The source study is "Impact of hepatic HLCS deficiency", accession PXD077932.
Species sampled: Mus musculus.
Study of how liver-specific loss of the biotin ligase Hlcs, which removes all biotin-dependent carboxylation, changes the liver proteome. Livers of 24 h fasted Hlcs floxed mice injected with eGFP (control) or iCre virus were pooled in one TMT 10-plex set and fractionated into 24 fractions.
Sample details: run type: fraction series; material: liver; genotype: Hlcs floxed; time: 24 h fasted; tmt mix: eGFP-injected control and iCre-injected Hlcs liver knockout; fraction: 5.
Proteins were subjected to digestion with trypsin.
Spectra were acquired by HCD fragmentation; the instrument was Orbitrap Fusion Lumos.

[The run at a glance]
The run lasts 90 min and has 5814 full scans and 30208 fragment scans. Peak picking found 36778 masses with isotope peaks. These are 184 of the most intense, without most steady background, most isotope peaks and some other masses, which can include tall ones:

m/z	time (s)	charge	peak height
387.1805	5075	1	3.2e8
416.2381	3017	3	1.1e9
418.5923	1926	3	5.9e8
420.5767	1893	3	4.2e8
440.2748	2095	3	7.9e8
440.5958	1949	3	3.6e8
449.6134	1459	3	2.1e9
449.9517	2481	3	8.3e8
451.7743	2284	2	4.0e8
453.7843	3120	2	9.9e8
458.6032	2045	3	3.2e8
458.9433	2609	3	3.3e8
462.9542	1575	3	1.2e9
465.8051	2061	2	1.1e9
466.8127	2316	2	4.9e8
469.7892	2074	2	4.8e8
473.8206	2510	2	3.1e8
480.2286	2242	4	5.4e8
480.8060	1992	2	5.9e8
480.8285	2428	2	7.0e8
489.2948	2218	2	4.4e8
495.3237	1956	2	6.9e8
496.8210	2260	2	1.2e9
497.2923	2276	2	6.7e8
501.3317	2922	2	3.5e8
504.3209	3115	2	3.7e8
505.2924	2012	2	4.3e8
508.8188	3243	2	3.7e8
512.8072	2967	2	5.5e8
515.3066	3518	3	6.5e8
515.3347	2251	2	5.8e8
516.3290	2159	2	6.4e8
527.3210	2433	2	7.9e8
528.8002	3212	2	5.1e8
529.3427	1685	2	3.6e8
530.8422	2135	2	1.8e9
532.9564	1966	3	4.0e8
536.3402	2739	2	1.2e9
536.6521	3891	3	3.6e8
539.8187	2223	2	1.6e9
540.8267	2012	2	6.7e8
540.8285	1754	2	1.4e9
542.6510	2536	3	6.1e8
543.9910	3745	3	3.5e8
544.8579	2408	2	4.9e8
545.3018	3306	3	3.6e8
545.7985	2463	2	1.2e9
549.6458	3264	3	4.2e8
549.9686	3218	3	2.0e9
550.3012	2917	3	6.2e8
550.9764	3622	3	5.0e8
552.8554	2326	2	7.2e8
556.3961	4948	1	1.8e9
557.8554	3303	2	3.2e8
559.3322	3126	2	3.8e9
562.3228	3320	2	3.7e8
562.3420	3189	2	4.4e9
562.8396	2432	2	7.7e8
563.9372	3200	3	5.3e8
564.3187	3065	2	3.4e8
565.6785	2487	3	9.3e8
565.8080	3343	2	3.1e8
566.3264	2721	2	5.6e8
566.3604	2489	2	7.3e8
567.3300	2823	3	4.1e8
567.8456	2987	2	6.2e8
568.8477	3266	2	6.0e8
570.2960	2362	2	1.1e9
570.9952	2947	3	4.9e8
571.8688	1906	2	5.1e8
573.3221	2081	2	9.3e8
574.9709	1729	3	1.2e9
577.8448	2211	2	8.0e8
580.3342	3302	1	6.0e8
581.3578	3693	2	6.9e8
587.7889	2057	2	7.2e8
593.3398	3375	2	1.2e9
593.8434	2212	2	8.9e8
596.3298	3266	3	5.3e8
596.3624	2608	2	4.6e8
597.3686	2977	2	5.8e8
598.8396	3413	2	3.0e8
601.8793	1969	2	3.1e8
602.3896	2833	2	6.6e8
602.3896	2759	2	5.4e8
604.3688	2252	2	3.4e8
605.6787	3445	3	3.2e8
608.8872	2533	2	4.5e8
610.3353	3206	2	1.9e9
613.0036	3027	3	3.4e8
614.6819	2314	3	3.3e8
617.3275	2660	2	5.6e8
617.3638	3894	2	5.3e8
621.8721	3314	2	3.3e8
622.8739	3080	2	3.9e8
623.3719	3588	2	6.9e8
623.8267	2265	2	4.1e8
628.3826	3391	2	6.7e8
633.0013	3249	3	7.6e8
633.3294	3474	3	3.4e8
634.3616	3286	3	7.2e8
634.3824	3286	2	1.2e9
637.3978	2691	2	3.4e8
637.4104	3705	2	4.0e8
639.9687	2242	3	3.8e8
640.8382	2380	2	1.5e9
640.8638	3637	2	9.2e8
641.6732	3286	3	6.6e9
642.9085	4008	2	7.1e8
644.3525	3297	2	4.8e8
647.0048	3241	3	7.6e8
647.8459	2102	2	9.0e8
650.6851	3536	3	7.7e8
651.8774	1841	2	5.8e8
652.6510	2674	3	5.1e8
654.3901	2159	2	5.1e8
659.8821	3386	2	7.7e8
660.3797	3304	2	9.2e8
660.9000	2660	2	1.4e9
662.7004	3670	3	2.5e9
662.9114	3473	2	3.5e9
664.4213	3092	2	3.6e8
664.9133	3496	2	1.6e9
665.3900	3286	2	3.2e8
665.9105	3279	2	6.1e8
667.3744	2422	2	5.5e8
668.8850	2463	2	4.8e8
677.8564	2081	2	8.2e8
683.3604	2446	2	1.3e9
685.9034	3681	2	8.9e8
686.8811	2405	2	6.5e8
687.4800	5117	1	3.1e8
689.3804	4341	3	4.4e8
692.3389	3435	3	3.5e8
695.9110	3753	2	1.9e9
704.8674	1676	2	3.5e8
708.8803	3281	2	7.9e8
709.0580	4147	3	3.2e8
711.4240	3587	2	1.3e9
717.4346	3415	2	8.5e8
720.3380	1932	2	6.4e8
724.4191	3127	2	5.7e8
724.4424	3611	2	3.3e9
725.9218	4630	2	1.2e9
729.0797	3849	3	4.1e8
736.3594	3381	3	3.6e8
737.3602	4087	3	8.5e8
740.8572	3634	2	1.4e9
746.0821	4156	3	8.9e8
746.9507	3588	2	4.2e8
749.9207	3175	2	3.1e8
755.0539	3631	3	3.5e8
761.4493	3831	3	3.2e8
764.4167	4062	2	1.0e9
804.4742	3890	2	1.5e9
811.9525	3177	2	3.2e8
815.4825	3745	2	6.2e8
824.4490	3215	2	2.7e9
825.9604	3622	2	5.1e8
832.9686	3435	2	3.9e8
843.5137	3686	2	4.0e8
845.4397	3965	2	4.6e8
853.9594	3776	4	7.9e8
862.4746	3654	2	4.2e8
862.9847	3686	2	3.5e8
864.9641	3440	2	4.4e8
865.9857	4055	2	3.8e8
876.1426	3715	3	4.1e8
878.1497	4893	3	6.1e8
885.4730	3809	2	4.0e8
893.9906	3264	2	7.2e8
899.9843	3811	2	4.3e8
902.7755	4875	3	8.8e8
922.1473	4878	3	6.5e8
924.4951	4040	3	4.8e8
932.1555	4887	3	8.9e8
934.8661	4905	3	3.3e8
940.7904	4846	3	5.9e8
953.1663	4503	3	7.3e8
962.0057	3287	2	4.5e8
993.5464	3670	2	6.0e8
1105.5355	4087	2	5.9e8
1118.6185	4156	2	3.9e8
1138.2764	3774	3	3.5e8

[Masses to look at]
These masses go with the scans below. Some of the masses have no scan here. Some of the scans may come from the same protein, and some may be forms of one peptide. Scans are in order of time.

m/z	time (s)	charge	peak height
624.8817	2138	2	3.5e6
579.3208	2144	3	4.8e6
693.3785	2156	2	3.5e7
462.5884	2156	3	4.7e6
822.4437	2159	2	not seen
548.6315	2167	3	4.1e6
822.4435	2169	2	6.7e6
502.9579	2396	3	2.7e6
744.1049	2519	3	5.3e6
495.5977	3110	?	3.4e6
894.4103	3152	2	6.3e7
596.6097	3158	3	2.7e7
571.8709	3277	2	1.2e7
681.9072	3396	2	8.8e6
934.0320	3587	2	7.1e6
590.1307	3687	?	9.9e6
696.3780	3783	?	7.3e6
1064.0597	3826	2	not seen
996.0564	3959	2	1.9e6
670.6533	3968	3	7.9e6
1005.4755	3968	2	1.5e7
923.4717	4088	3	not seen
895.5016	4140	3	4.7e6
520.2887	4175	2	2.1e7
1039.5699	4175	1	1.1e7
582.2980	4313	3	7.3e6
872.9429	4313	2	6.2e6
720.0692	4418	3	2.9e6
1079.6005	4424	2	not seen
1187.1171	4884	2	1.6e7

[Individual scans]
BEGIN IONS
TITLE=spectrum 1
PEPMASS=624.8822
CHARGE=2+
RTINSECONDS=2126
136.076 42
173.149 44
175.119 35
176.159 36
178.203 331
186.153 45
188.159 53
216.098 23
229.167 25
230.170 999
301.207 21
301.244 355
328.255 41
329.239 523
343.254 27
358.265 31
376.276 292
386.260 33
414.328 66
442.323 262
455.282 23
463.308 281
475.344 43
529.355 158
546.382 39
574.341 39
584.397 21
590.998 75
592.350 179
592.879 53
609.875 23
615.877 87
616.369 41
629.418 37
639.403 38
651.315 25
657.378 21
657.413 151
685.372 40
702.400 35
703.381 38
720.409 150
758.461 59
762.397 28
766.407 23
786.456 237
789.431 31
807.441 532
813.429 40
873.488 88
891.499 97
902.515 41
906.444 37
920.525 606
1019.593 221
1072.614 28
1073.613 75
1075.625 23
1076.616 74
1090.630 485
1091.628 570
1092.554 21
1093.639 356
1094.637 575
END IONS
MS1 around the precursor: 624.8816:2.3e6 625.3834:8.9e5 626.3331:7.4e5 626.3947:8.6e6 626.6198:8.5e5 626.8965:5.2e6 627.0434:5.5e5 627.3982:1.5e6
Peptide call: [+229.1629]-VLSQESK[+229.1629]
Match confidence: firm
Next best: n/a
Annotation:
mz,ion
216.10,internal-SQ
230.17,whole tag
301.24,a1
329.24,b1
358.27,y1-H2O
376.28,y1
414.33,a2
442.32,b2
463.31,y2
529.36,b3
574.34,y3-H2O
592.35,y3
615.88,prec-H2O²⁺
616.37,prec-NH3²⁺
629.42,a4
639.40,b4-H2O
657.41,b4
702.40,y4-H2O
703.38,y4-NH3
720.41,y4
758.46,a5
786.46,b5
789.43,y5-H2O
807.44,y5
873.49,b6
902.52,y6-H2O
920.53,y6

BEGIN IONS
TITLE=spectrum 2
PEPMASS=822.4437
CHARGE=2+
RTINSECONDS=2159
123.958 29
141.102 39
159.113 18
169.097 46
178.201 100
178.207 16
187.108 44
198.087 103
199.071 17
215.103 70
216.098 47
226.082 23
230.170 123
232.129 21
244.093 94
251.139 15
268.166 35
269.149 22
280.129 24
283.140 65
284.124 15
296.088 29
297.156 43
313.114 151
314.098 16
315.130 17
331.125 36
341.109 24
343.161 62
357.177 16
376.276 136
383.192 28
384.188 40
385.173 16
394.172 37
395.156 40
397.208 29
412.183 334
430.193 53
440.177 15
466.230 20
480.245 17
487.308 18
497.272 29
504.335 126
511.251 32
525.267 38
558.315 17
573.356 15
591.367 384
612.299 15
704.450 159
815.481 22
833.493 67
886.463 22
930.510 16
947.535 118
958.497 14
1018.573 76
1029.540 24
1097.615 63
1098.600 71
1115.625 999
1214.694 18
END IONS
Peptide call: VDQSVPANEISQK[+229.1629]
Match confidence: firm
Next best: n/a
Annotation:
mz,ion
141.10,internal-PA-CO
169.10,internal-PA
187.11,a2
198.09,internal-QS-H2O
215.10,b2
216.10,internal-QS
230.17,whole tag
244.09,internal-DQ
268.17,internal-VPA
283.14,internal-PAN
313.11,internal-DQS-H2O
315.13,internal-ANE
331.13,internal-DQS
343.16,b3
357.18,internal-NEI
376.28,y1
412.18,b4-H2O
430.19,b4
487.31,y2-NH3
504.34,y2
511.25,b5-H2O
525.27,internal-PANEI
558.32,y8²⁺
573.36,y3-H2O
591.37,y3
612.30,internal-PANEIS
704.45,y4
815.48,y5-H2O
833.49,y5
930.51,y6-NH3
947.54,y6
1018.57,y7
1097.62,y8-H2O
1098.60,y8-NH3
1115.63,y8
1214.69,y9

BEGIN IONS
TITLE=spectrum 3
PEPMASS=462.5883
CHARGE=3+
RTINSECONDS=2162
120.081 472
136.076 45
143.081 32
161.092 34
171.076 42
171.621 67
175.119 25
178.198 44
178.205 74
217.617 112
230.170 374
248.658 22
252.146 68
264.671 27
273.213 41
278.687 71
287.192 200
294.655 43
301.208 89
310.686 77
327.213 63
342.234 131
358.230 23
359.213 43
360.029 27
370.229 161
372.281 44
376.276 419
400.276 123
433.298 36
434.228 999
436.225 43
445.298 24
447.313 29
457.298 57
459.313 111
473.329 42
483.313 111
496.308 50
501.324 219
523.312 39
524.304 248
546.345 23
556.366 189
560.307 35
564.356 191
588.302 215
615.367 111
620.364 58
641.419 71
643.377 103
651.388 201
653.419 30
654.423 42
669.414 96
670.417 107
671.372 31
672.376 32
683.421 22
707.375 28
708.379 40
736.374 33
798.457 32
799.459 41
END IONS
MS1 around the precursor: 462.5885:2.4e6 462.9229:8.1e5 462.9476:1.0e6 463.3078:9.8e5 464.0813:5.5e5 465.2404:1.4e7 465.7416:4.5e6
Peptide call: [+229.1629]-GM[+15.9949]PGFSTSK[+229.1629]
Match confidence: firm
Next best: n/a
Annotation:
mz,ion
120.08,imm. F
230.17,whole tag
287.19,b1
370.23,b2-CH4SO
376.28,y1
434.23,b2
445.30,y2-H2O
524.30,b4-CH4SO
546.35,y3-H2O
560.31,a4
564.36,y3
588.30,b4
651.39,y4
671.37,b5-CH4SO
798.46,y5

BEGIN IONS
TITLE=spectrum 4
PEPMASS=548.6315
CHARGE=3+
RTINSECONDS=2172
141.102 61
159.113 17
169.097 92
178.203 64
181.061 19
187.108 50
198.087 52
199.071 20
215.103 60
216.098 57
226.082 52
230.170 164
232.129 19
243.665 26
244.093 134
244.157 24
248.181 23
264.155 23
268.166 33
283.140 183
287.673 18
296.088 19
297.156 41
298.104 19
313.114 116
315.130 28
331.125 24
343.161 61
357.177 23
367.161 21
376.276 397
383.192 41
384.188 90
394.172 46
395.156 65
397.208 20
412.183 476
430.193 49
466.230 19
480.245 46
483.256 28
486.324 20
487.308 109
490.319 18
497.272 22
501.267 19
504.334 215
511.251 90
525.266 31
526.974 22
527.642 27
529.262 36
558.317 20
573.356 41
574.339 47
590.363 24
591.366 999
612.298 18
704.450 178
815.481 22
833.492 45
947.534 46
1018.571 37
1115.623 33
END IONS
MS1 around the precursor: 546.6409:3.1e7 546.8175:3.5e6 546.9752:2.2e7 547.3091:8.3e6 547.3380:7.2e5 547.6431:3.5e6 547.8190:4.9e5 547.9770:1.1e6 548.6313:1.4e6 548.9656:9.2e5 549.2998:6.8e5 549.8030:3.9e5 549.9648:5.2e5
Same neutral mass as scan 2, at another charge and at about the same time. The peaks in common include scan 2's y2, y3, y4, y5, y6, y7, y8 and y8²⁺.
Peptide call: VDQSVPANEISQK[+229.1629]
Match confidence: firm
Next best: n/a
Annotation:
mz,ion
141.10,internal-PA-CO
169.10,internal-PA
187.11,a2
198.09,internal-QS-H2O
215.10,b2
216.10,internal-QS
230.17,whole tag
244.09,internal-DQ
244.16,y2-NH3²⁺
268.17,internal-VPA
283.14,internal-PAN
287.67,y3-NH3²⁺
313.11,internal-DQS-H2O
315.13,internal-ANE
331.13,internal-DQS
343.16,b3
357.18,internal-NEI
376.28,y1
412.18,b4-H2O
430.19,b4
486.32,y2-H2O
487.31,y2-NH3
501.27,a5
504.33,y2
511.25,b5-H2O
525.27,internal-PANEI
529.26,b5
558.32,y8²⁺
573.36,y3-H2O
574.34,y3-NH3
591.37,y3
612.30,internal-PANEIS
704.45,y4
815.48,y5-H2O
833.49,y5
947.53,y6
1018.57,y7
1115.62,y8

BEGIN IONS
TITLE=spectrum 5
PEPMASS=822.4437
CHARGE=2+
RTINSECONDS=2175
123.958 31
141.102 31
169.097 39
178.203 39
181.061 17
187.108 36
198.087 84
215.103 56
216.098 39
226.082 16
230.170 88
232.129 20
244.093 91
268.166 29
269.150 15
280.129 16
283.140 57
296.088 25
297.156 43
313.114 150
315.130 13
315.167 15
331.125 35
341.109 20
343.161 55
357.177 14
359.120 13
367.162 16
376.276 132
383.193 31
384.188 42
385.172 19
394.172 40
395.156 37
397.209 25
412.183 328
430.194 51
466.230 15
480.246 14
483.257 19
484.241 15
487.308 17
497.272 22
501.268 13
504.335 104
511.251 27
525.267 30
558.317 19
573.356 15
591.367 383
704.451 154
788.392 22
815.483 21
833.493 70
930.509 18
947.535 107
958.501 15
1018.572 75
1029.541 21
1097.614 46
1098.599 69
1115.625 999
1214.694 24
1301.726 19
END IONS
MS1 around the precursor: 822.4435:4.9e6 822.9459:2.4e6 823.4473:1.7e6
The same precursor as scan 2 and at about the same time. Shared peaks include scan 2's y3, y4, y5, y6, y7, y8, y8²⁺ and y9.
Peptide call: VDQSVPANEISQK[+229.1629]
Match confidence: firm
Next best: n/a
Annotation:
mz,ion
141.10,internal-PA-CO
169.10,internal-PA
187.11,a2
198.09,internal-QS-H2O
215.10,b2
216.10,internal-QS
230.17,whole tag
244.09,internal-DQ
268.17,internal-VPA
283.14,internal-PAN
313.11,internal-DQS-H2O
315.13,internal-ANE
315.17,a3
331.13,internal-DQS
343.16,b3
357.18,internal-NEI
376.28,y1
412.18,b4-H2O
430.19,b4
487.31,y2-NH3
504.34,y2
511.25,b5-H2O
525.27,internal-PANEI
558.32,y8²⁺
573.36,y3-H2O
591.37,y3
704.45,y4
815.48,y5-H2O
833.49,y5
930.51,y6-NH3
947.54,y6
1018.57,y7
1097.61,y8-H2O
1098.60,y8-NH3
1115.63,y8
1214.69,y9
1301.73,y10

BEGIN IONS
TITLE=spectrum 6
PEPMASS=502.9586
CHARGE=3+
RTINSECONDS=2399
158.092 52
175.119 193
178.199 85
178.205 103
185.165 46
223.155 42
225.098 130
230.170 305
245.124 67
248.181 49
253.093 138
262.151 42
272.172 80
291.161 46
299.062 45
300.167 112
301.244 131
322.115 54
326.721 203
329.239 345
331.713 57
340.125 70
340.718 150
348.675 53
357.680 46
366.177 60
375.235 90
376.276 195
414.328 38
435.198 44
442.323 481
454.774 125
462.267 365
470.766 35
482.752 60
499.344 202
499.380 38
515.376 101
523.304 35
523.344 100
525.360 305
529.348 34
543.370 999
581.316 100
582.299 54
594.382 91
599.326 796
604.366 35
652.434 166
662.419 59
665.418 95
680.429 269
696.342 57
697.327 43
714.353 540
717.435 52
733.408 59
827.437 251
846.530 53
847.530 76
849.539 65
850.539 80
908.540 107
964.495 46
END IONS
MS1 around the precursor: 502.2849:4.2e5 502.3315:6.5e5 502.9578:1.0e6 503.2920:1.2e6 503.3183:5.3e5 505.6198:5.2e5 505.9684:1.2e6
Peptide call: [+229.1629]-VLTHIDHSLSR
Match confidence: firm
Next best: n/a
Annotation:
mz,ion
158.09,y1-NH3
175.12,y1
225.10,internal-HS
230.17,whole tag
245.12,y2-NH3
253.09,internal-DH
262.15,y2
291.16,y5-H2O²⁺
300.17,y5²⁺
301.24,a1
322.12,internal-DHS-H2O
329.24,b1
331.71,b4-H2O²⁺
340.13,internal-DHS
340.72,b4²⁺
348.68,y6-H2O²⁺
357.68,y6²⁺
366.18,internal-HID
375.24,y3
414.33,a2
442.32,b2
454.77,b6²⁺
462.27,y4
482.75,y8²⁺
515.38,a3
523.30,b7²⁺
525.36,b3-H2O
543.37,b3
581.32,y5-H2O
582.30,y5-NH3
599.33,y5
652.43,a4
662.42,b4-H2O
680.43,b4
696.34,y6-H2O
697.33,y6-NH3
714.35,y6
827.44,y7
908.54,b6
964.50,y8

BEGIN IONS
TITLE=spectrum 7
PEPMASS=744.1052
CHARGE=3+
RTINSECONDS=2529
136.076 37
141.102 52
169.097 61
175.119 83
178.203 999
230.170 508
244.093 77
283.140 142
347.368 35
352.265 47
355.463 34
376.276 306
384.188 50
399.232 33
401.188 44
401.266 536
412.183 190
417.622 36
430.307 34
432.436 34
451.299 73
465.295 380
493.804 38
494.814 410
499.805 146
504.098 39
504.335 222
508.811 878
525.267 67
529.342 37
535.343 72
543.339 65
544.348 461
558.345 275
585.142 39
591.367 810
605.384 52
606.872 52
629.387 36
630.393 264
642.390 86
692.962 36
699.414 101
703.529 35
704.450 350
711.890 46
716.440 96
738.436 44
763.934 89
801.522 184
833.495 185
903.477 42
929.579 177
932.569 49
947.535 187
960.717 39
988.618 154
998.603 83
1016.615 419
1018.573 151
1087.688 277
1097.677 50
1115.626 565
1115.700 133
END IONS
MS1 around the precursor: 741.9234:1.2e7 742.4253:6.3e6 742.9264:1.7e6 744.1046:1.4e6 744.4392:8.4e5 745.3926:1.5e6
Relative to scan 2, the neutral mass is about 586.42 Da heavier. Shared peaks include scan 2's y1, y2, y3, y4, y5, y6, y7 and y8. Shifted by that mass: that scan's b2 to 801.52 (b3 here), b3 to 929.58 (b4 here), b4 to 1016.62 (b5 here).
Peptide call: [+229.1629]-K[+229.1629]VDQSVPANEISQK[+229.1629]
Match confidence: firm
Next best: n/a
Annotation:
mz,ion
141.10,internal-PA-CO
169.10,internal-PA
230.17,whole tag
244.09,internal-DQ
283.14,internal-PAN
376.28,y1
401.27,b3²⁺
412.18,internal-PANE
465.30,b4²⁺
499.81,b5-H2O²⁺
504.34,y2
508.81,b5²⁺
525.27,internal-PANEI
558.35,b6²⁺
591.37,y3
606.87,b7²⁺
642.39,b8²⁺
699.41,b9²⁺
704.45,y4
738.44,prec-NH3³⁺
763.93,b10²⁺
801.52,b3
833.50,y5
929.58,b4
947.54,y6
988.62,a5
998.60,b5-H2O
1016.62,b5
1018.57,y7
1097.68,b6-H2O
1115.63,y8

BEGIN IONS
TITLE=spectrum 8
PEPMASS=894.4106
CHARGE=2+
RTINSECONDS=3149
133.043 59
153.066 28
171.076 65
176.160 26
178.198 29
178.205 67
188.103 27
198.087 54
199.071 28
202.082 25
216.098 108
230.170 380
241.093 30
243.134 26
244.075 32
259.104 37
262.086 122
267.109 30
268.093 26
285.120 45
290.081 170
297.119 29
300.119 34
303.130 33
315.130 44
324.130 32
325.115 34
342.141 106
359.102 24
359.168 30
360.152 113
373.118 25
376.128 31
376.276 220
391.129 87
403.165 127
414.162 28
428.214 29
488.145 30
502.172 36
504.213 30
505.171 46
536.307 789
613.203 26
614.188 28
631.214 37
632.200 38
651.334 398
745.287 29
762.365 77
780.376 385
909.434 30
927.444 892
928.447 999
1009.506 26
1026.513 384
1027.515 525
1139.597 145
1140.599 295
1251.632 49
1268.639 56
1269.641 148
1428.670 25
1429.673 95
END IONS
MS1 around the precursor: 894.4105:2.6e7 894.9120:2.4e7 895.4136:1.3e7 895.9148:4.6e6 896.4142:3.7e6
Peptide call: GSNTC[+57.0215]ELVFEDC[+57.0215]K[+229.1629]
Match confidence: firm
Next best: n/a
Annotation:
mz,ion
133.04,imm. C(cam)
188.10,internal-NT-CO
198.09,internal-NT-H2O
202.08,internal-SN
216.10,internal-NT
230.17,whole tag
241.09,b3-H2O
243.13,internal-EL
244.08,internal-TC[+57.0215]-H2O
259.10,b3
262.09,internal-TC[+57.0215]
285.12,internal-SNT-H2O
290.08,internal-C[+57.0215]E
303.13,internal-SNT
342.14,b4-H2O
360.15,b4
373.12,internal-TC[+57.0215]E-H2O
376.13,internal-NTC[+57.0215]
376.28,y1
391.13,internal-TC[+57.0215]E
403.17,internal-C[+57.0215]EL
502.17,b5-H2O
504.21,internal-TC[+57.0215]EL
505.17,internal-NTC[+57.0215]E
536.31,y2
631.21,b6-H2O
632.20,b6-NH3
651.33,y3
745.29,b7-NH3
762.37,y4-H2O
780.38,y4
909.43,y5-H2O
927.44,y5
928.45,y5 M+1
1026.51,y6
1139.60,y7
1268.64,y8
1428.67,y9

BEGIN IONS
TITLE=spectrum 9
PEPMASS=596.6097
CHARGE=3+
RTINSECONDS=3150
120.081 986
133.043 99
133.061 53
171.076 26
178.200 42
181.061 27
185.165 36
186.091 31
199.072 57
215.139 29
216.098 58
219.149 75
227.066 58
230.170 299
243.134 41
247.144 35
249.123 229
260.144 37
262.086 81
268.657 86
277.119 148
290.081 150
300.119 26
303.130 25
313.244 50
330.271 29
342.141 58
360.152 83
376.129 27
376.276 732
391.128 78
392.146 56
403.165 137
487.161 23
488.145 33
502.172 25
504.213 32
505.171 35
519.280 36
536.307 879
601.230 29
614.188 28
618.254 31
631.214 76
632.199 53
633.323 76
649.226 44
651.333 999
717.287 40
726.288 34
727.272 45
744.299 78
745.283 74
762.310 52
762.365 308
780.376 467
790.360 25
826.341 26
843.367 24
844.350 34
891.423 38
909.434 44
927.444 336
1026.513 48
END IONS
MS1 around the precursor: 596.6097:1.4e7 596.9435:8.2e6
The same neutral mass as scan 8, in a different charge state and at about the same time. Recurring here: that scan's b4, y1, y2, y3, y4, y5 and y6.
Peptide call: GSNTC[+57.0215]ELVFEDC[+57.0215]K[+229.1629]
Match confidence: firm
Next best: n/a
Annotation:
mz,ion
120.08,imm. F
133.04,imm. C(cam)
215.14,internal-EL-CO
216.10,internal-NT
219.15,internal-VF-CO
230.17,whole tag
243.13,internal-EL
247.14,internal-VF
249.12,internal-FE-CO
260.14,y2-NH3²⁺
262.09,internal-TC[+57.0215]
268.66,y2²⁺
277.12,internal-FE
290.08,internal-C[+57.0215]E
303.13,internal-SNT
342.14,b4-H2O
360.15,b4
376.13,internal-NTC[+57.0215]
376.28,y1
391.13,internal-TC[+57.0215]E
392.15,internal-FED
403.17,internal-C[+57.0215]EL
502.17,b5-H2O
504.21,internal-TC[+57.0215]EL
505.17,internal-NTC[+57.0215]E
519.28,y2-NH3
536.31,y2
631.21,b6-H2O
632.20,b6-NH3
633.32,y3-H2O
649.23,b6
651.33,y3
744.30,b7-H2O
745.28,b7-NH3
762.31,b7
762.37,y4-H2O
780.38,y4
843.37,b8-H2O
844.35,b8-NH3
909.43,y5-H2O
927.44,y5
1026.51,y6

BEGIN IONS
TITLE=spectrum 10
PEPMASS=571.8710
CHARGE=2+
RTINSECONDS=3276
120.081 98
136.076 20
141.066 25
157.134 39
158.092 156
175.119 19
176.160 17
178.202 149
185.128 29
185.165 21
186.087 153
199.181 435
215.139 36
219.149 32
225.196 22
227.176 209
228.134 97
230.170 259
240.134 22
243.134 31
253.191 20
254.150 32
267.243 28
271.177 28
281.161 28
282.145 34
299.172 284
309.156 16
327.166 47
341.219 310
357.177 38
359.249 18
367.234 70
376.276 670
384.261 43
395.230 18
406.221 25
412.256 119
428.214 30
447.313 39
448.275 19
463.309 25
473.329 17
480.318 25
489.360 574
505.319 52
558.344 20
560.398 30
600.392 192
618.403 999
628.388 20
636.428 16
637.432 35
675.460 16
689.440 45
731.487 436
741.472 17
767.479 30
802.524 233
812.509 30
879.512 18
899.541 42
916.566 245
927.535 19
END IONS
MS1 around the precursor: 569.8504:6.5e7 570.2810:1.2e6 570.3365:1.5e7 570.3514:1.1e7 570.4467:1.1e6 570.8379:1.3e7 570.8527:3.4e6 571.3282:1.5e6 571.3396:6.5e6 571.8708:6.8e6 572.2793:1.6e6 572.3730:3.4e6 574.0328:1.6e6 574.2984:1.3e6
Peptide call: LINAIELK[+229.1629]
Match confidence: firm
Next best: n/a
Annotation:
mz,ion
157.13,internal-AI-CO
158.09,internal-NA-CO
185.13,internal-AI
186.09,internal-NA
199.18,a2
215.14,internal-IE-CO
227.18,b2
228.13,internal-IN
230.17,whole tag
243.13,internal-IE
299.17,internal-INA
341.22,b3
359.25,y1-NH3
376.28,y1
384.26,a4
395.23,b4-NH3
412.26,b4
428.21,internal-NAIE
489.36,y2
600.39,y3-H2O
618.40,y3
731.49,y4
802.52,y5
899.54,y6-NH3
916.57,y6

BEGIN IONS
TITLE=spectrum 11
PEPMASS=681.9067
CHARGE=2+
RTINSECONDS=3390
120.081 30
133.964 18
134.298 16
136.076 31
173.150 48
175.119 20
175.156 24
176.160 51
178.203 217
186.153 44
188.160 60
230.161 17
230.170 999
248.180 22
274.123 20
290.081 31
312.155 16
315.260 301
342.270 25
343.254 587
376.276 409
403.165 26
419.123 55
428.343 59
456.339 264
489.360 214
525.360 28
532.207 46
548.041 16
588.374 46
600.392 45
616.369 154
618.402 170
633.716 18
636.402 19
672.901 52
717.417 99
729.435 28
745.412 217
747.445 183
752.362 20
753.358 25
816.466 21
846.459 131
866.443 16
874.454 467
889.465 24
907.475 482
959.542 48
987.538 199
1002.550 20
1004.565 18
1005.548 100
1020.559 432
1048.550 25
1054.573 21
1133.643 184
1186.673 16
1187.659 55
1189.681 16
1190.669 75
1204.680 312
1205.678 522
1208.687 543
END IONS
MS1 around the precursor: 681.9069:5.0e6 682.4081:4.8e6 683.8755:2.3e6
Peptide call: [+229.1629]-LIC[+57.0215]EELK[+229.1629]
Match confidence: fair
Next best: [+229.1629]-LLC[+57.0215]EELK[+229.1629] - speculative
The I/L forms fit the peaks equally well.
Annotation, assuming the first:
mz,ion
230.17,whole tag
274.12,internal-IC[+57.0215]
290.08,internal-C[+57.0215]E
315.26,a1
343.25,b1
376.28,y1
403.17,internal-IC[+57.0215]E
419.12,internal-C[+57.0215]EE
428.34,a2
456.34,b2
489.36,y2
532.21,internal-IC[+57.0215]EE
588.37,a3
600.39,y3-H2O
616.37,b3
618.40,y3
672.90,prec-H2O²⁺
717.42,a4
729.44,y4-H2O
745.41,b4
747.45,y4
846.46,a5
874.45,b5
889.47,y5-H2O
907.48,y5
959.54,a6
987.54,b6
1002.55,y6-H2O
1020.56,y6

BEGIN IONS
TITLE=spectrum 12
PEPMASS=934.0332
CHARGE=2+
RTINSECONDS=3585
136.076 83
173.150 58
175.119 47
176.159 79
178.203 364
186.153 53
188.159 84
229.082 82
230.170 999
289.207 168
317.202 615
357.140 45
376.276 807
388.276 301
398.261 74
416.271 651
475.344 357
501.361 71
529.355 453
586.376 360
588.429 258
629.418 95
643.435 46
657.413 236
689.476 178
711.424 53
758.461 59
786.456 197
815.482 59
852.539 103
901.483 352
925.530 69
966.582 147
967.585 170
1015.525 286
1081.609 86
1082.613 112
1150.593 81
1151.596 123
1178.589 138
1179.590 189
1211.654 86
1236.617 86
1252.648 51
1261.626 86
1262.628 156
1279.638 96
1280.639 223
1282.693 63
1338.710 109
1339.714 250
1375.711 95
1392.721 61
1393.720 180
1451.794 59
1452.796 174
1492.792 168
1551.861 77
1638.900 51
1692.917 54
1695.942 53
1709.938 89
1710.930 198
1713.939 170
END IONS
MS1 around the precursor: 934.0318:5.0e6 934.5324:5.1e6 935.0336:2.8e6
Peptide call: [+229.1629]-SVLGAEDNYTLVK[+229.1629]
Match confidence: firm
Next best: n/a
Annotation:
mz,ion
136.08,imm. Y
230.17,whole tag
289.21,a1
317.20,b1
376.28,y1
388.28,a2
398.26,b2-H2O
416.27,b2
475.34,y2
501.36,a3
529.36,b3
586.38,b4
588.43,y3
629.42,a5
657.41,b5
689.48,y4
758.46,a6
786.46,b6
852.54,y5
901.48,b7
966.58,y6
967.59,y6 M+1
1015.53,b8
1081.61,y7
1082.61,y7 M+1
1150.59,a9
1178.59,b9
1179.59,b9 M+1
1261.63,b10-H2O
1279.64,b10
1338.71,y10
1392.72,b11
1451.79,y11

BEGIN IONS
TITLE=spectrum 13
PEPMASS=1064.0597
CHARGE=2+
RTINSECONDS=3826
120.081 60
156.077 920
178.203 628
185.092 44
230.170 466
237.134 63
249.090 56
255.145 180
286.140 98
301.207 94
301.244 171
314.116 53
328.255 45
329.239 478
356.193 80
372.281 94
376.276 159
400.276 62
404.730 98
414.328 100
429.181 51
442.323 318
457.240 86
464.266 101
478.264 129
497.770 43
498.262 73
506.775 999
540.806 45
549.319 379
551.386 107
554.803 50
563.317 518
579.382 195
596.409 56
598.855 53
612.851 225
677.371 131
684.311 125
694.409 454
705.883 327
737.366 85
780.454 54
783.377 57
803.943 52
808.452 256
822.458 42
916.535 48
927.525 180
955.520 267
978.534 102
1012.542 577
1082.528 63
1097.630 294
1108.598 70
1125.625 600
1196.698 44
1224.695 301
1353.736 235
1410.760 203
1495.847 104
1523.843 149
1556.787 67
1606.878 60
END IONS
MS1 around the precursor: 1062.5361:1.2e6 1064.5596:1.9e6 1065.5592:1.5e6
Peptide call: [+229.1629]-VIHDNFGIVEGLM[+15.9949]TTVH
Match confidence: firm
Next best: n/a
Annotation:
mz,ion
120.08,imm. F
156.08,y1
230.17,whole tag
237.13,y2-H2O
249.09,internal-M[+15.9949]T
255.15,y2
286.14,internal-VEG
301.24,a1
329.24,b1
356.19,y3
414.33,a2
442.32,b2
457.24,y4
551.39,a3
554.80,b8-NH3²⁺
563.32,b8²⁺
579.38,b3
612.85,b9²⁺
677.37,b10²⁺
694.41,b4
705.88,b11²⁺
780.45,a5
808.45,b5
927.53,a6
955.52,b6
1012.54,b7
1097.63,a8
1108.60,b8-NH3
1125.63,b8
1196.70,a9
1224.70,b9
1353.74,b10
1410.76,b11
1495.85,a12
1523.84,b12
1606.88,b13-CH4SO

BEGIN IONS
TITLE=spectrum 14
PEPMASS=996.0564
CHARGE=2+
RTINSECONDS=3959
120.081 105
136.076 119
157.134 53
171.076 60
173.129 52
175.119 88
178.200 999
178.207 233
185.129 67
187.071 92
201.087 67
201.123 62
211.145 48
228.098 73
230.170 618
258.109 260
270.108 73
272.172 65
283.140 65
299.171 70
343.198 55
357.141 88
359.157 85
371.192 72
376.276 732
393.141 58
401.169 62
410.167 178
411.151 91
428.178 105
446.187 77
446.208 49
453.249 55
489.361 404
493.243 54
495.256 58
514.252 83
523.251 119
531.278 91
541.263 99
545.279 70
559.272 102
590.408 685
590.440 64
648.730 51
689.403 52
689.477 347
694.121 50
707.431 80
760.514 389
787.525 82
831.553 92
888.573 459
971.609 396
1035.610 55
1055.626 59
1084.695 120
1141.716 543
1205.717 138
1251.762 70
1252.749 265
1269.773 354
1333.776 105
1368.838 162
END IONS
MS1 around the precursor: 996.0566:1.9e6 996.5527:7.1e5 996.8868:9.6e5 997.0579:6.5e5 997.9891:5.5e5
Peptide call: STGEALVQGLM[+15.9949]GAAVTLK[+229.1629]
Match confidence: firm
Next best: n/a
Annotation:
mz,ion
171.08,b2-H2O
228.10,b3-H2O
230.17,whole tag
258.11,internal-GEA
299.17,internal-QGL
343.20,internal-AAVT
357.14,b4-H2O
359.16,internal-TGEA
371.19,internal-GEAL
376.28,y1
428.18,b5-H2O
446.19,b5
446.21,internal-QGLM[+15.9949]
489.36,y2
531.28,a6
541.26,b6-H2O
559.27,b6
590.41,y3
689.48,y4
760.51,y5
831.55,y6
888.57,y7
971.61,y8-CH4SO
1035.61,y8
1084.70,y9-CH4SO
1141.72,y10-CH4SO
1205.72,y10
1269.77,y11-CH4SO
1333.78,y11
1368.84,y12-CH4SO

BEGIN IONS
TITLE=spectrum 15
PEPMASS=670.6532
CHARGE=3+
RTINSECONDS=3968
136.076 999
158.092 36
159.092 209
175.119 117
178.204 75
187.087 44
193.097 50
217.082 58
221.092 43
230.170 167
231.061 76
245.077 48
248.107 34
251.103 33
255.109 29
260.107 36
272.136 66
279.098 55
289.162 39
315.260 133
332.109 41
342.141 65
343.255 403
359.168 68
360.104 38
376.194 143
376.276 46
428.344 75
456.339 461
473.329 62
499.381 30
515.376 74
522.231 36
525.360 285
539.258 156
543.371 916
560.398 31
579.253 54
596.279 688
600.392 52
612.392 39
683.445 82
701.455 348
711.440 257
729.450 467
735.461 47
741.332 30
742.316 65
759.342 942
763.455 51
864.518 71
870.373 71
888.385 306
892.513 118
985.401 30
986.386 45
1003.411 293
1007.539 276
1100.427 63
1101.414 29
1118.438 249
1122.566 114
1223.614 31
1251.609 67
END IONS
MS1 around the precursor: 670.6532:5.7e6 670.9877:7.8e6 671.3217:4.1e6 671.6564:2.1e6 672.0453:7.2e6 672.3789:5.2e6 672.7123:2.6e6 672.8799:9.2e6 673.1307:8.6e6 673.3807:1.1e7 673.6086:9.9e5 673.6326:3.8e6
Peptide call: [+229.1629]-LISWYDN[+0.9840]EYGYSNR
Match confidence: firm
Next best: n/a
Annotation:
mz,ion
136.08,imm. Y
158.09,y1-NH3
159.09,imm. W
175.12,y1
193.10,internal-YG-CO
217.08,internal-N[+0.9840]E-CO
221.09,internal-YG
230.17,whole tag
231.06,internal-DN[+0.9840]
245.08,internal-N[+0.9840]E
251.10,internal-YS
272.14,y2-NH3
279.10,internal-YD
289.16,y2
315.26,a1
343.26,b1
359.17,y3-NH3
360.10,internal-DN[+0.9840]E
376.19,y3
428.34,a2
456.34,b2
515.38,a3
522.23,y4-NH3
525.36,b3-H2O
539.26,y4
543.37,b3
579.25,y5-NH3
596.28,y5
701.46,a4
711.44,b4-H2O
729.45,b4
741.33,y6-H2O
742.32,y6-NH3
759.34,y6
864.52,a5
870.37,y7-H2O
888.39,y7
892.51,b5
985.40,y8-H2O
986.39,y8-NH3
1003.41,y8
1007.54,b6
1100.43,y9-H2O
1101.41,y9-NH3
1118.44,y9
1122.57,b7
1223.61,a8
1251.61,b8

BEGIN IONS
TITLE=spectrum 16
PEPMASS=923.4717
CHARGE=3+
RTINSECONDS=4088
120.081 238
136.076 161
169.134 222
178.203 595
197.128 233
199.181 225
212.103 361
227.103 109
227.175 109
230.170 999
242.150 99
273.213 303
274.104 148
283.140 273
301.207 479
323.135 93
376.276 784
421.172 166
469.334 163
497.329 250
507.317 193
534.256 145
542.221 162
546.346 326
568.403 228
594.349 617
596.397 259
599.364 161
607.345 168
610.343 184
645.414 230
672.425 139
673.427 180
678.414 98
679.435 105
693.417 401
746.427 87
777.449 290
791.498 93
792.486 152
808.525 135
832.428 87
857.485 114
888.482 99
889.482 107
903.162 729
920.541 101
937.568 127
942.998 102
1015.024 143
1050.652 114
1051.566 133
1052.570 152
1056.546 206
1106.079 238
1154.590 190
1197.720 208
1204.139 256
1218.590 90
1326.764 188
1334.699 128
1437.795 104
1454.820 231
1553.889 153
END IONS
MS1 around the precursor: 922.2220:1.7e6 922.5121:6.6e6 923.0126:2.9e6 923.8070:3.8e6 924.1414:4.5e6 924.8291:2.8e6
Peptide call: LISGEFIGALAM[+15.9949]SEPNAGSDVVSMK[+229.1629]
Match confidence: good
Next best: n/a
Annotation:
mz,ion
120.08,imm. F
199.18,a2
227.18,b2
230.17,whole tag
242.15,internal-IGA
274.10,internal-SGE
283.14,internal-PNA
376.28,y1
421.17,internal-SGEF
507.32,y2
542.22,internal-PNAGSD
594.35,y3
693.42,y4
792.49,y5
888.48,b9
889.48,b9 M+1
1051.57,y8
1052.57,y8 M+1

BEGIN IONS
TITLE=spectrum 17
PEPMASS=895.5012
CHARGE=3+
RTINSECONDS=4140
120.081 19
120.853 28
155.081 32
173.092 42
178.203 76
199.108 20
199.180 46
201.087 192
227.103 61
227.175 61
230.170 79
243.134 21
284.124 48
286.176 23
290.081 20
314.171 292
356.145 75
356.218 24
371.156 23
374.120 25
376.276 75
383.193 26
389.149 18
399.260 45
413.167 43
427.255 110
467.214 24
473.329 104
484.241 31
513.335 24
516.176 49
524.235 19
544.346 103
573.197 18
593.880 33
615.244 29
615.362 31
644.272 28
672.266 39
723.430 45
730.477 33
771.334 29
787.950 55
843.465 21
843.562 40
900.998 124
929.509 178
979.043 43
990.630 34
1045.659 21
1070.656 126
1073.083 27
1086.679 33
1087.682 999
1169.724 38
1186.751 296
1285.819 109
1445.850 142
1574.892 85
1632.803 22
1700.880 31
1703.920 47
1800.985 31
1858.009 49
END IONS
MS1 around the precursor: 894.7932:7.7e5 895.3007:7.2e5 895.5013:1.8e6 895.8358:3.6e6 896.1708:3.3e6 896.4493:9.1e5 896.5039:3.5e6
Peptide call: AELLISTVGPEEC[+57.0215]VVPFLTRPK[+229.1629]
Match confidence: firm
Next best: n/a
Annotation:
mz,ion
120.08,imm. F
155.08,internal-GP
173.09,a2
199.11,internal-PE-CO
199.18,internal-LL-CO
201.09,b2
227.10,internal-PE
227.18,internal-LL
230.17,whole tag
243.13,internal-EL
284.12,internal-GPE
286.18,a3
290.08,internal-EC[+57.0215]
314.17,b3
356.15,internal-PEE
356.22,internal-ELL
376.28,y1
383.19,internal-VGPE
389.15,internal-EC[+57.0215]V
399.26,a4
413.17,internal-GPEE
427.26,b4
473.33,y2
516.18,internal-PEEC[+57.0215]
544.35,y7²⁺
593.88,y8²⁺
615.24,internal-PEEC[+57.0215]V
615.36,internal-PFLTR
723.43,y10²⁺
730.48,y4
787.95,y11²⁺
843.47,y12-H2O²⁺
843.56,y5
901.00,y13²⁺
929.51,y14²⁺
979.04,y15²⁺
990.63,y6
1070.66,y7-NH3
1073.08,y17²⁺
1087.68,y7
1169.72,y8-NH3
1186.75,y8
1285.82,y9
1445.85,y10
1574.89,y11
1800.99,y13
1858.01,y14

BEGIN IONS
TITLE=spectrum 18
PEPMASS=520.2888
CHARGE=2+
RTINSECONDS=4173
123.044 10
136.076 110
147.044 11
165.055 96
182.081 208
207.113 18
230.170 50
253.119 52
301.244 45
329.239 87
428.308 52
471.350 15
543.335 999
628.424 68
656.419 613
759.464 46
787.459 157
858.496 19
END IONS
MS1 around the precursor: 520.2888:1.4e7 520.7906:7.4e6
Peptide call: [+229.1629]-VVDLMAY
Match confidence: firm
Next best: n/a
Annotation:
mz,ion
136.08,imm. Y
182.08,y1
230.17,whole tag
253.12,y2
301.24,a1
329.24,b1
428.31,b2
543.34,b3
628.42,a4
656.42,b4
759.46,a5
787.46,b5
858.50,b6

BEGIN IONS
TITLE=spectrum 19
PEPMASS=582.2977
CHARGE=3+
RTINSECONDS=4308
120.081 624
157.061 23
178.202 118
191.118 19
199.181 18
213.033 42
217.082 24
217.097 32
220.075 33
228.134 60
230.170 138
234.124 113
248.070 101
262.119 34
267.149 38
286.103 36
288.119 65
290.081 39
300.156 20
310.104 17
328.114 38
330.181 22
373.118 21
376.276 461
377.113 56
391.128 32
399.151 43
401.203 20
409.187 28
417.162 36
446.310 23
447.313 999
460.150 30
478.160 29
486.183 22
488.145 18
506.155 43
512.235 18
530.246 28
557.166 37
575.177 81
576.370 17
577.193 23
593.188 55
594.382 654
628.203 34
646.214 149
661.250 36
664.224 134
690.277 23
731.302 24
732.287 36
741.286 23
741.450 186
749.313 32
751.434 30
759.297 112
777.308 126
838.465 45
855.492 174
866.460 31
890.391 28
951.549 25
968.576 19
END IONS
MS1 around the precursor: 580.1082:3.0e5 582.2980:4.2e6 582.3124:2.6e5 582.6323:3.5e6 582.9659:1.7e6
Peptide call: SC[+57.0215]ETDALINFFAK[+229.1629]
Match confidence: firm
Next best: n/a
Annotation:
mz,ion
120.08,imm. F
217.08,internal-TD
220.08,a2
228.13,internal-IN
230.17,whole tag
234.12,internal-NF-CO
248.07,b2
262.12,internal-NF
288.12,internal-TDA
290.08,internal-C[+57.0215]E
300.16,internal-DAL
373.12,internal-C[+57.0215]ET-H2O
376.28,y1
377.11,b3
391.13,internal-C[+57.0215]ET
401.20,internal-TDAL
409.19,internal-NFF
417.16,internal-ETDA
447.31,y2
460.15,b4-H2O
478.16,b4
506.16,internal-C[+57.0215]ETD
575.18,b5-H2O
576.37,y3-H2O
593.19,b5
594.38,y3
646.21,b6-H2O
664.22,b6
741.45,y4
749.31,a7
759.30,b7-H2O
777.31,b7
838.47,y5-NH3
855.49,y5
890.39,b8
951.55,y6-NH3
968.58,y6

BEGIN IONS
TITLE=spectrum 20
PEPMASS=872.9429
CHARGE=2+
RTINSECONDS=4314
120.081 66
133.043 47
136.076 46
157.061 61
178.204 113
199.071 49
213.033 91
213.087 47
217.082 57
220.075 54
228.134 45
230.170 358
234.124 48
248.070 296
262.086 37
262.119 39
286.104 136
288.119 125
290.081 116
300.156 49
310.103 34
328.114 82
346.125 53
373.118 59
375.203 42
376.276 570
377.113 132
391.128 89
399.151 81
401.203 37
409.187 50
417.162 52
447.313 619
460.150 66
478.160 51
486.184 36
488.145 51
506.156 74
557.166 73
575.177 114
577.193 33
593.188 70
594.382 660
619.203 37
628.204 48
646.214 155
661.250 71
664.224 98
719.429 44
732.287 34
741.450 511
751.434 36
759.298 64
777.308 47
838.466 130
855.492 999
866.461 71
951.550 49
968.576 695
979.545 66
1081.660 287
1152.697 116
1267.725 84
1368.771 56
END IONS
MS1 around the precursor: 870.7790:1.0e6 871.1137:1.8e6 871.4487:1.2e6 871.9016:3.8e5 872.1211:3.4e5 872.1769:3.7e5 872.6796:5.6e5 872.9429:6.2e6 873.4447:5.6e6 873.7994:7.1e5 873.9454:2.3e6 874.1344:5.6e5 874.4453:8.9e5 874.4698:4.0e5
The same neutral mass as scan 19, at another charge and at about the same time. Recurring here: scan 19's b6, b7, y1, y2, y3, y4, y5 and y6.
Peptide call: SC[+57.0215]ETDALINFFAK[+229.1629]
Match confidence: firm
Next best: n/a
Annotation:
mz,ion
120.08,imm. F
133.04,imm. C(cam)
199.07,internal-TD-H2O
217.08,internal-TD
220.08,a2
228.13,internal-IN
230.17,whole tag
234.12,internal-NF-CO
248.07,b2
262.09,internal-C[+57.0215]E-CO
262.12,internal-NF
288.12,internal-TDA
290.08,internal-C[+57.0215]E
300.16,internal-DAL
328.11,internal-ETD-H2O
346.13,internal-ETD
373.12,internal-C[+57.0215]ET-H2O
375.20,internal-INF
376.28,y1
377.11,b3
391.13,internal-C[+57.0215]ET
401.20,internal-TDAL
409.19,internal-NFF
417.16,internal-ETDA
447.31,y2
460.15,b4-H2O
478.16,b4
506.16,internal-C[+57.0215]ETD
575.18,b5-H2O
593.19,b5
594.38,y3
646.21,b6-H2O
664.22,b6
741.45,y4
759.30,b7-H2O
777.31,b7
838.47,y5-NH3
855.49,y5
951.55,y6-NH3
968.58,y6
1081.66,y7
1152.70,y8
1267.73,y9
1368.77,y10

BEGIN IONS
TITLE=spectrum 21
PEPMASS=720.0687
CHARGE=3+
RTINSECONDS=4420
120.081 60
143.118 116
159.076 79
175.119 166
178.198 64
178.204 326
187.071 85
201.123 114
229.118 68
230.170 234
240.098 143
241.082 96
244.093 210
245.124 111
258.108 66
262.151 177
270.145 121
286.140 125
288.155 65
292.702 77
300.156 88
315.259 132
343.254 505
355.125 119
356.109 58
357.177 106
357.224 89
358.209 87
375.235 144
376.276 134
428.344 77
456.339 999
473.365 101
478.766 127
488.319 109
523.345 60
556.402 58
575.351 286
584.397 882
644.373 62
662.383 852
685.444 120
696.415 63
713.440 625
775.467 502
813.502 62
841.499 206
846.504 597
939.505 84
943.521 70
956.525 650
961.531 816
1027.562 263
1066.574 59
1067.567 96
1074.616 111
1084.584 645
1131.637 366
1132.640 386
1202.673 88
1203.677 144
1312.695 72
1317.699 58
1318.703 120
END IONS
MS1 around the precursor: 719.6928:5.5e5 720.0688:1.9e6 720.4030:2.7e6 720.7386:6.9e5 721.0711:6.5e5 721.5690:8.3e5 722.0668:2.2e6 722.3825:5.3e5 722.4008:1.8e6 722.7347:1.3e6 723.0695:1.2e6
Peptide call: [+229.1629]-IIQEQDAGLDALSSIISR
Match confidence: firm
Next best: n/a
Annotation:
mz,ion
159.08,internal-DA-CO
175.12,y1
187.07,internal-DA
201.12,internal-LS
229.12,internal-LD
230.17,whole tag
240.10,internal-QE-H2O
244.09,internal-QD
245.12,y2-NH3
258.11,internal-QE
262.15,y2
270.15,internal-LSS-H2O
286.14,internal-GLD
288.16,internal-LSS
300.16,internal-LDA
315.26,a1
343.25,b1
357.18,internal-DAGL
357.22,y3-H2O
358.21,y3-NH3
375.24,y3
428.34,a2
456.34,b2
488.32,y4
556.40,a3
575.35,y5
584.40,b3
644.37,y6-H2O
662.38,y6
685.44,a4
696.42,b4-NH3
713.44,b4
775.47,y7
813.50,a5
841.50,b5
846.50,y8
939.51,b6-NH3
943.52,y9-H2O
956.53,b6
961.53,y9
1027.56,b7
1066.57,b8-H2O
1067.57,b8-NH3
1074.62,y10
1084.58,b8
1131.64,y11
1132.64,y11 M+1
1202.67,y12
1312.70,b10
1317.70,y13

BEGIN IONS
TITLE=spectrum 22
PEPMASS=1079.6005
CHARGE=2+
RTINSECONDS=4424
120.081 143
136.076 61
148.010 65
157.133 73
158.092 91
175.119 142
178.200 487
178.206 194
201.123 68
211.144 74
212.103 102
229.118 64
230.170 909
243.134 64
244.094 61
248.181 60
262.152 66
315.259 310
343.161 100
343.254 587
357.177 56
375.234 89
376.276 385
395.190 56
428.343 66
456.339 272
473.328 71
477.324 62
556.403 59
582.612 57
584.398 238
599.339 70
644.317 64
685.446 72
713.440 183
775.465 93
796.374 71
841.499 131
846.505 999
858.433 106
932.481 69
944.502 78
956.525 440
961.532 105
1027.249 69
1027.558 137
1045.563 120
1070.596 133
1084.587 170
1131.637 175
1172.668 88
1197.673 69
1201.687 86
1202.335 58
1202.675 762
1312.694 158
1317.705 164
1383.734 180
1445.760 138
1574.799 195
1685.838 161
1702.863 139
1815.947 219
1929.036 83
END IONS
The same neutral mass as scan 21, in a different charge state and at about the same time. Recurring here: scan 21's y2, y3, y7, y8, y9, y11, y12 and y13.
Peptide call: [+229.1629]-IIQEQDAGLDALSSIISR
Match confidence: firm
Next best: n/a
Annotation:
mz,ion
158.09,y1-NH3
175.12,y1
201.12,internal-LS
229.12,internal-LD
230.17,whole tag
244.09,internal-QD
262.15,y2
315.26,a1
343.25,b1
357.18,internal-DAGL
375.23,y3
428.34,a2
456.34,b2
556.40,a3
584.40,b3
685.45,a4
713.44,b4
775.47,y7
841.50,b5
846.51,y8
944.50,y9-NH3
956.53,b6
961.53,y9
1027.56,b7
1070.60,prec-H2O²⁺
1084.59,b8
1131.64,y11
1197.67,b9
1202.68,y12
1312.69,b10
1317.71,y13
1383.73,b11
1445.76,y14
1574.80,y15
1685.84,y16-NH3
1702.86,y16
1815.95,y17

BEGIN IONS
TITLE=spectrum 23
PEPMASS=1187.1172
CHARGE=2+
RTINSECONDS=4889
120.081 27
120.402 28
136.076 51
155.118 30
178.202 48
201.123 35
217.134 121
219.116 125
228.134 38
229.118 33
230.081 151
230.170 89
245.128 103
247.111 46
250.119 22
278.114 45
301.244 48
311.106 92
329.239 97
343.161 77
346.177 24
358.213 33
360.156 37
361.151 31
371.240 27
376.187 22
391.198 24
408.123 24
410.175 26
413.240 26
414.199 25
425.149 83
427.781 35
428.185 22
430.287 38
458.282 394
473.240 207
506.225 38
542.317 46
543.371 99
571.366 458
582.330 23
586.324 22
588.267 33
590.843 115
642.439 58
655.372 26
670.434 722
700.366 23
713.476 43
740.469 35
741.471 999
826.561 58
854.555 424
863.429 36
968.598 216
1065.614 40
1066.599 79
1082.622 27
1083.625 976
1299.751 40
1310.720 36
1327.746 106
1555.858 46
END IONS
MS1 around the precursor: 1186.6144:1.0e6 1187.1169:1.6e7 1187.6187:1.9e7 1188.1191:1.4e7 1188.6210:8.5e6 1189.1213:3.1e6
Peptide call: [+229.1629]-VEIVAINDPFIDLNYM[+15.9949]VY
Match confidence: firm
Next best: n/a
Annotation:
mz,ion
120.08,imm. F
136.08,imm. Y
201.12,internal-ID-CO
217.13,internal-PF-CO
219.12,internal-M[+15.9949]V-CO
228.13,internal-IN
229.12,internal-ID
230.17,whole tag
245.13,internal-PF
247.11,internal-M[+15.9949]V
250.12,internal-NY-CO
278.11,internal-NY
301.24,a1
311.11,internal-YM[+15.9949]
329.24,b1
343.16,internal-IND
358.21,internal-PFI
360.16,internal-DPF
376.19,internal-FID
391.20,internal-LNY
410.18,y3-H2O
413.24,internal-EIVA
414.20,internal-AIND
425.15,internal-NYM[+15.9949]
428.19,y3
430.29,a2
458.28,b2
473.24,internal-DPFI
506.23,internal-DLNY
543.37,a3
571.37,b3
586.32,internal-PFIDL
642.44,a4
670.43,b4
700.37,internal-PFIDLN
713.48,a5
741.47,b5
826.56,a6
854.56,b6
968.60,b7
1065.61,b8-H2O
1066.60,b8-NH3
1083.63,b8
1299.75,a10
1310.72,b10-NH3
1327.75,b10
1555.86,b12

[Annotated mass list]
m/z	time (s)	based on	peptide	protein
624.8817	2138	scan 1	[+229.1629]-VLSQESK[+229.1629]	Ivd
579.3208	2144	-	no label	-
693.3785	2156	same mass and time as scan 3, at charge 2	[+229.1629]-GM[+15.9949]PGFSTSK[+229.1629]	Ivd
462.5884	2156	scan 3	[+229.1629]-GM[+15.9949]PGFSTSK[+229.1629]	Ivd
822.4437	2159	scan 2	VDQSVPANEISQK[+229.1629]	Mrps31
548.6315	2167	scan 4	VDQSVPANEISQK[+229.1629]	Mrps31
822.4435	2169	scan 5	VDQSVPANEISQK[+229.1629]	Mrps31
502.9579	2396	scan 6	[+229.1629]-VLTHIDHSLSR	Mars1
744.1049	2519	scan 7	[+229.1629]-K[+229.1629]VDQSVPANEISQK[+229.1629]	Mrps31
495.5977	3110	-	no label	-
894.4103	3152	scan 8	GSNTC[+57.0215]ELVFEDC[+57.0215]K[+229.1629]	Ivd
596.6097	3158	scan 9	GSNTC[+57.0215]ELVFEDC[+57.0215]K[+229.1629]	Ivd
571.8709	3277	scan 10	LINAIELK[+229.1629]	Mars1
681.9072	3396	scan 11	[+229.1629]-LIC[+57.0215]EELK[+229.1629] (I or L uncertain)	Sec24d
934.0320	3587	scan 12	[+229.1629]-SVLGAEDNYTLVK[+229.1629]	Mars1
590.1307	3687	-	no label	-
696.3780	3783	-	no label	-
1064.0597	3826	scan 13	[+229.1629]-VIHDNFGIVEGLM[+15.9949]TTVH	Gapdh
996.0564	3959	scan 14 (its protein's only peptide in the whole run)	STGEALVQGLM[+15.9949]GAAVTLK[+229.1629]	Coq9 (rests on one peptide)
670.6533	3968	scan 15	[+229.1629]-LISWYDN[+0.9840]EYGYSNR	Gapdh
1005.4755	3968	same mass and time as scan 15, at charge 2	[+229.1629]-LISWYDN[+0.9840]EYGYSNR	Gapdh
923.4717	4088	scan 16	LISGEFIGALAM[+15.9949]SEPNAGSDVVSMK[+229.1629]	Ivd
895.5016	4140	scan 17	AELLISTVGPEEC[+57.0215]VVPFLTRPK[+229.1629]	Mars1
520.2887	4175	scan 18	[+229.1629]-VVDLMAY	Gapdh
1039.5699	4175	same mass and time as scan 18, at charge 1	[+229.1629]-VVDLMAY	Gapdh
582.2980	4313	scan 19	SC[+57.0215]ETDALINFFAK[+229.1629]	Sec24d
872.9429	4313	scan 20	SC[+57.0215]ETDALINFFAK[+229.1629]	Sec24d
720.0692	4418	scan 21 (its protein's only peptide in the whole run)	[+229.1629]-IIQEQDAGLDALSSIISR	Stx8 (rests on one peptide)
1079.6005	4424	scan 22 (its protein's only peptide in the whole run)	[+229.1629]-IIQEQDAGLDALSSIISR	Stx8 (rests on one peptide)
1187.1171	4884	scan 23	[+229.1629]-VEIVAINDPFIDLNYM[+15.9949]VY	Gapdh

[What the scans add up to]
- Scans 1, 3, 8, 9 and 16: 4 peptides of Isovaleryl-CoA dehydrogenase, mitochondrial (Ivd, Q9JHI5). These scans cover residues 154-178, 231-239, 248-260 and 266-272 of its 424 residues.
- Scans 2, 4, 5 and 7: 2 peptides of Small ribosomal subunit protein mS31 (Mrps31, Q61733). These scans cover residues 59-72 of its 384 residues.
- Scans 6, 10, 12 and 17: 4 peptides of Methionine--tRNA ligase, cytoplasmic (Mars1, Q68FL6). These scans cover residues 26-47, 120-130, 426-433 and 569-581 of its 902 residues.
- Scans 11, 19 and 20: 2 peptides of SEC24 homolog D, COPII coat complex component (Sec24d, Q6NXL1). These scans cover residues 460-466 and 779-791 of its 1032 residues.
- Scans 13, 15, 18 and 23: 4 peptides of Glyceraldehyde-3-phosphate dehydrogenase (Gapdh, P16858). These scans cover residues 26-43, 161-177 and 308-328 of its 333 residues.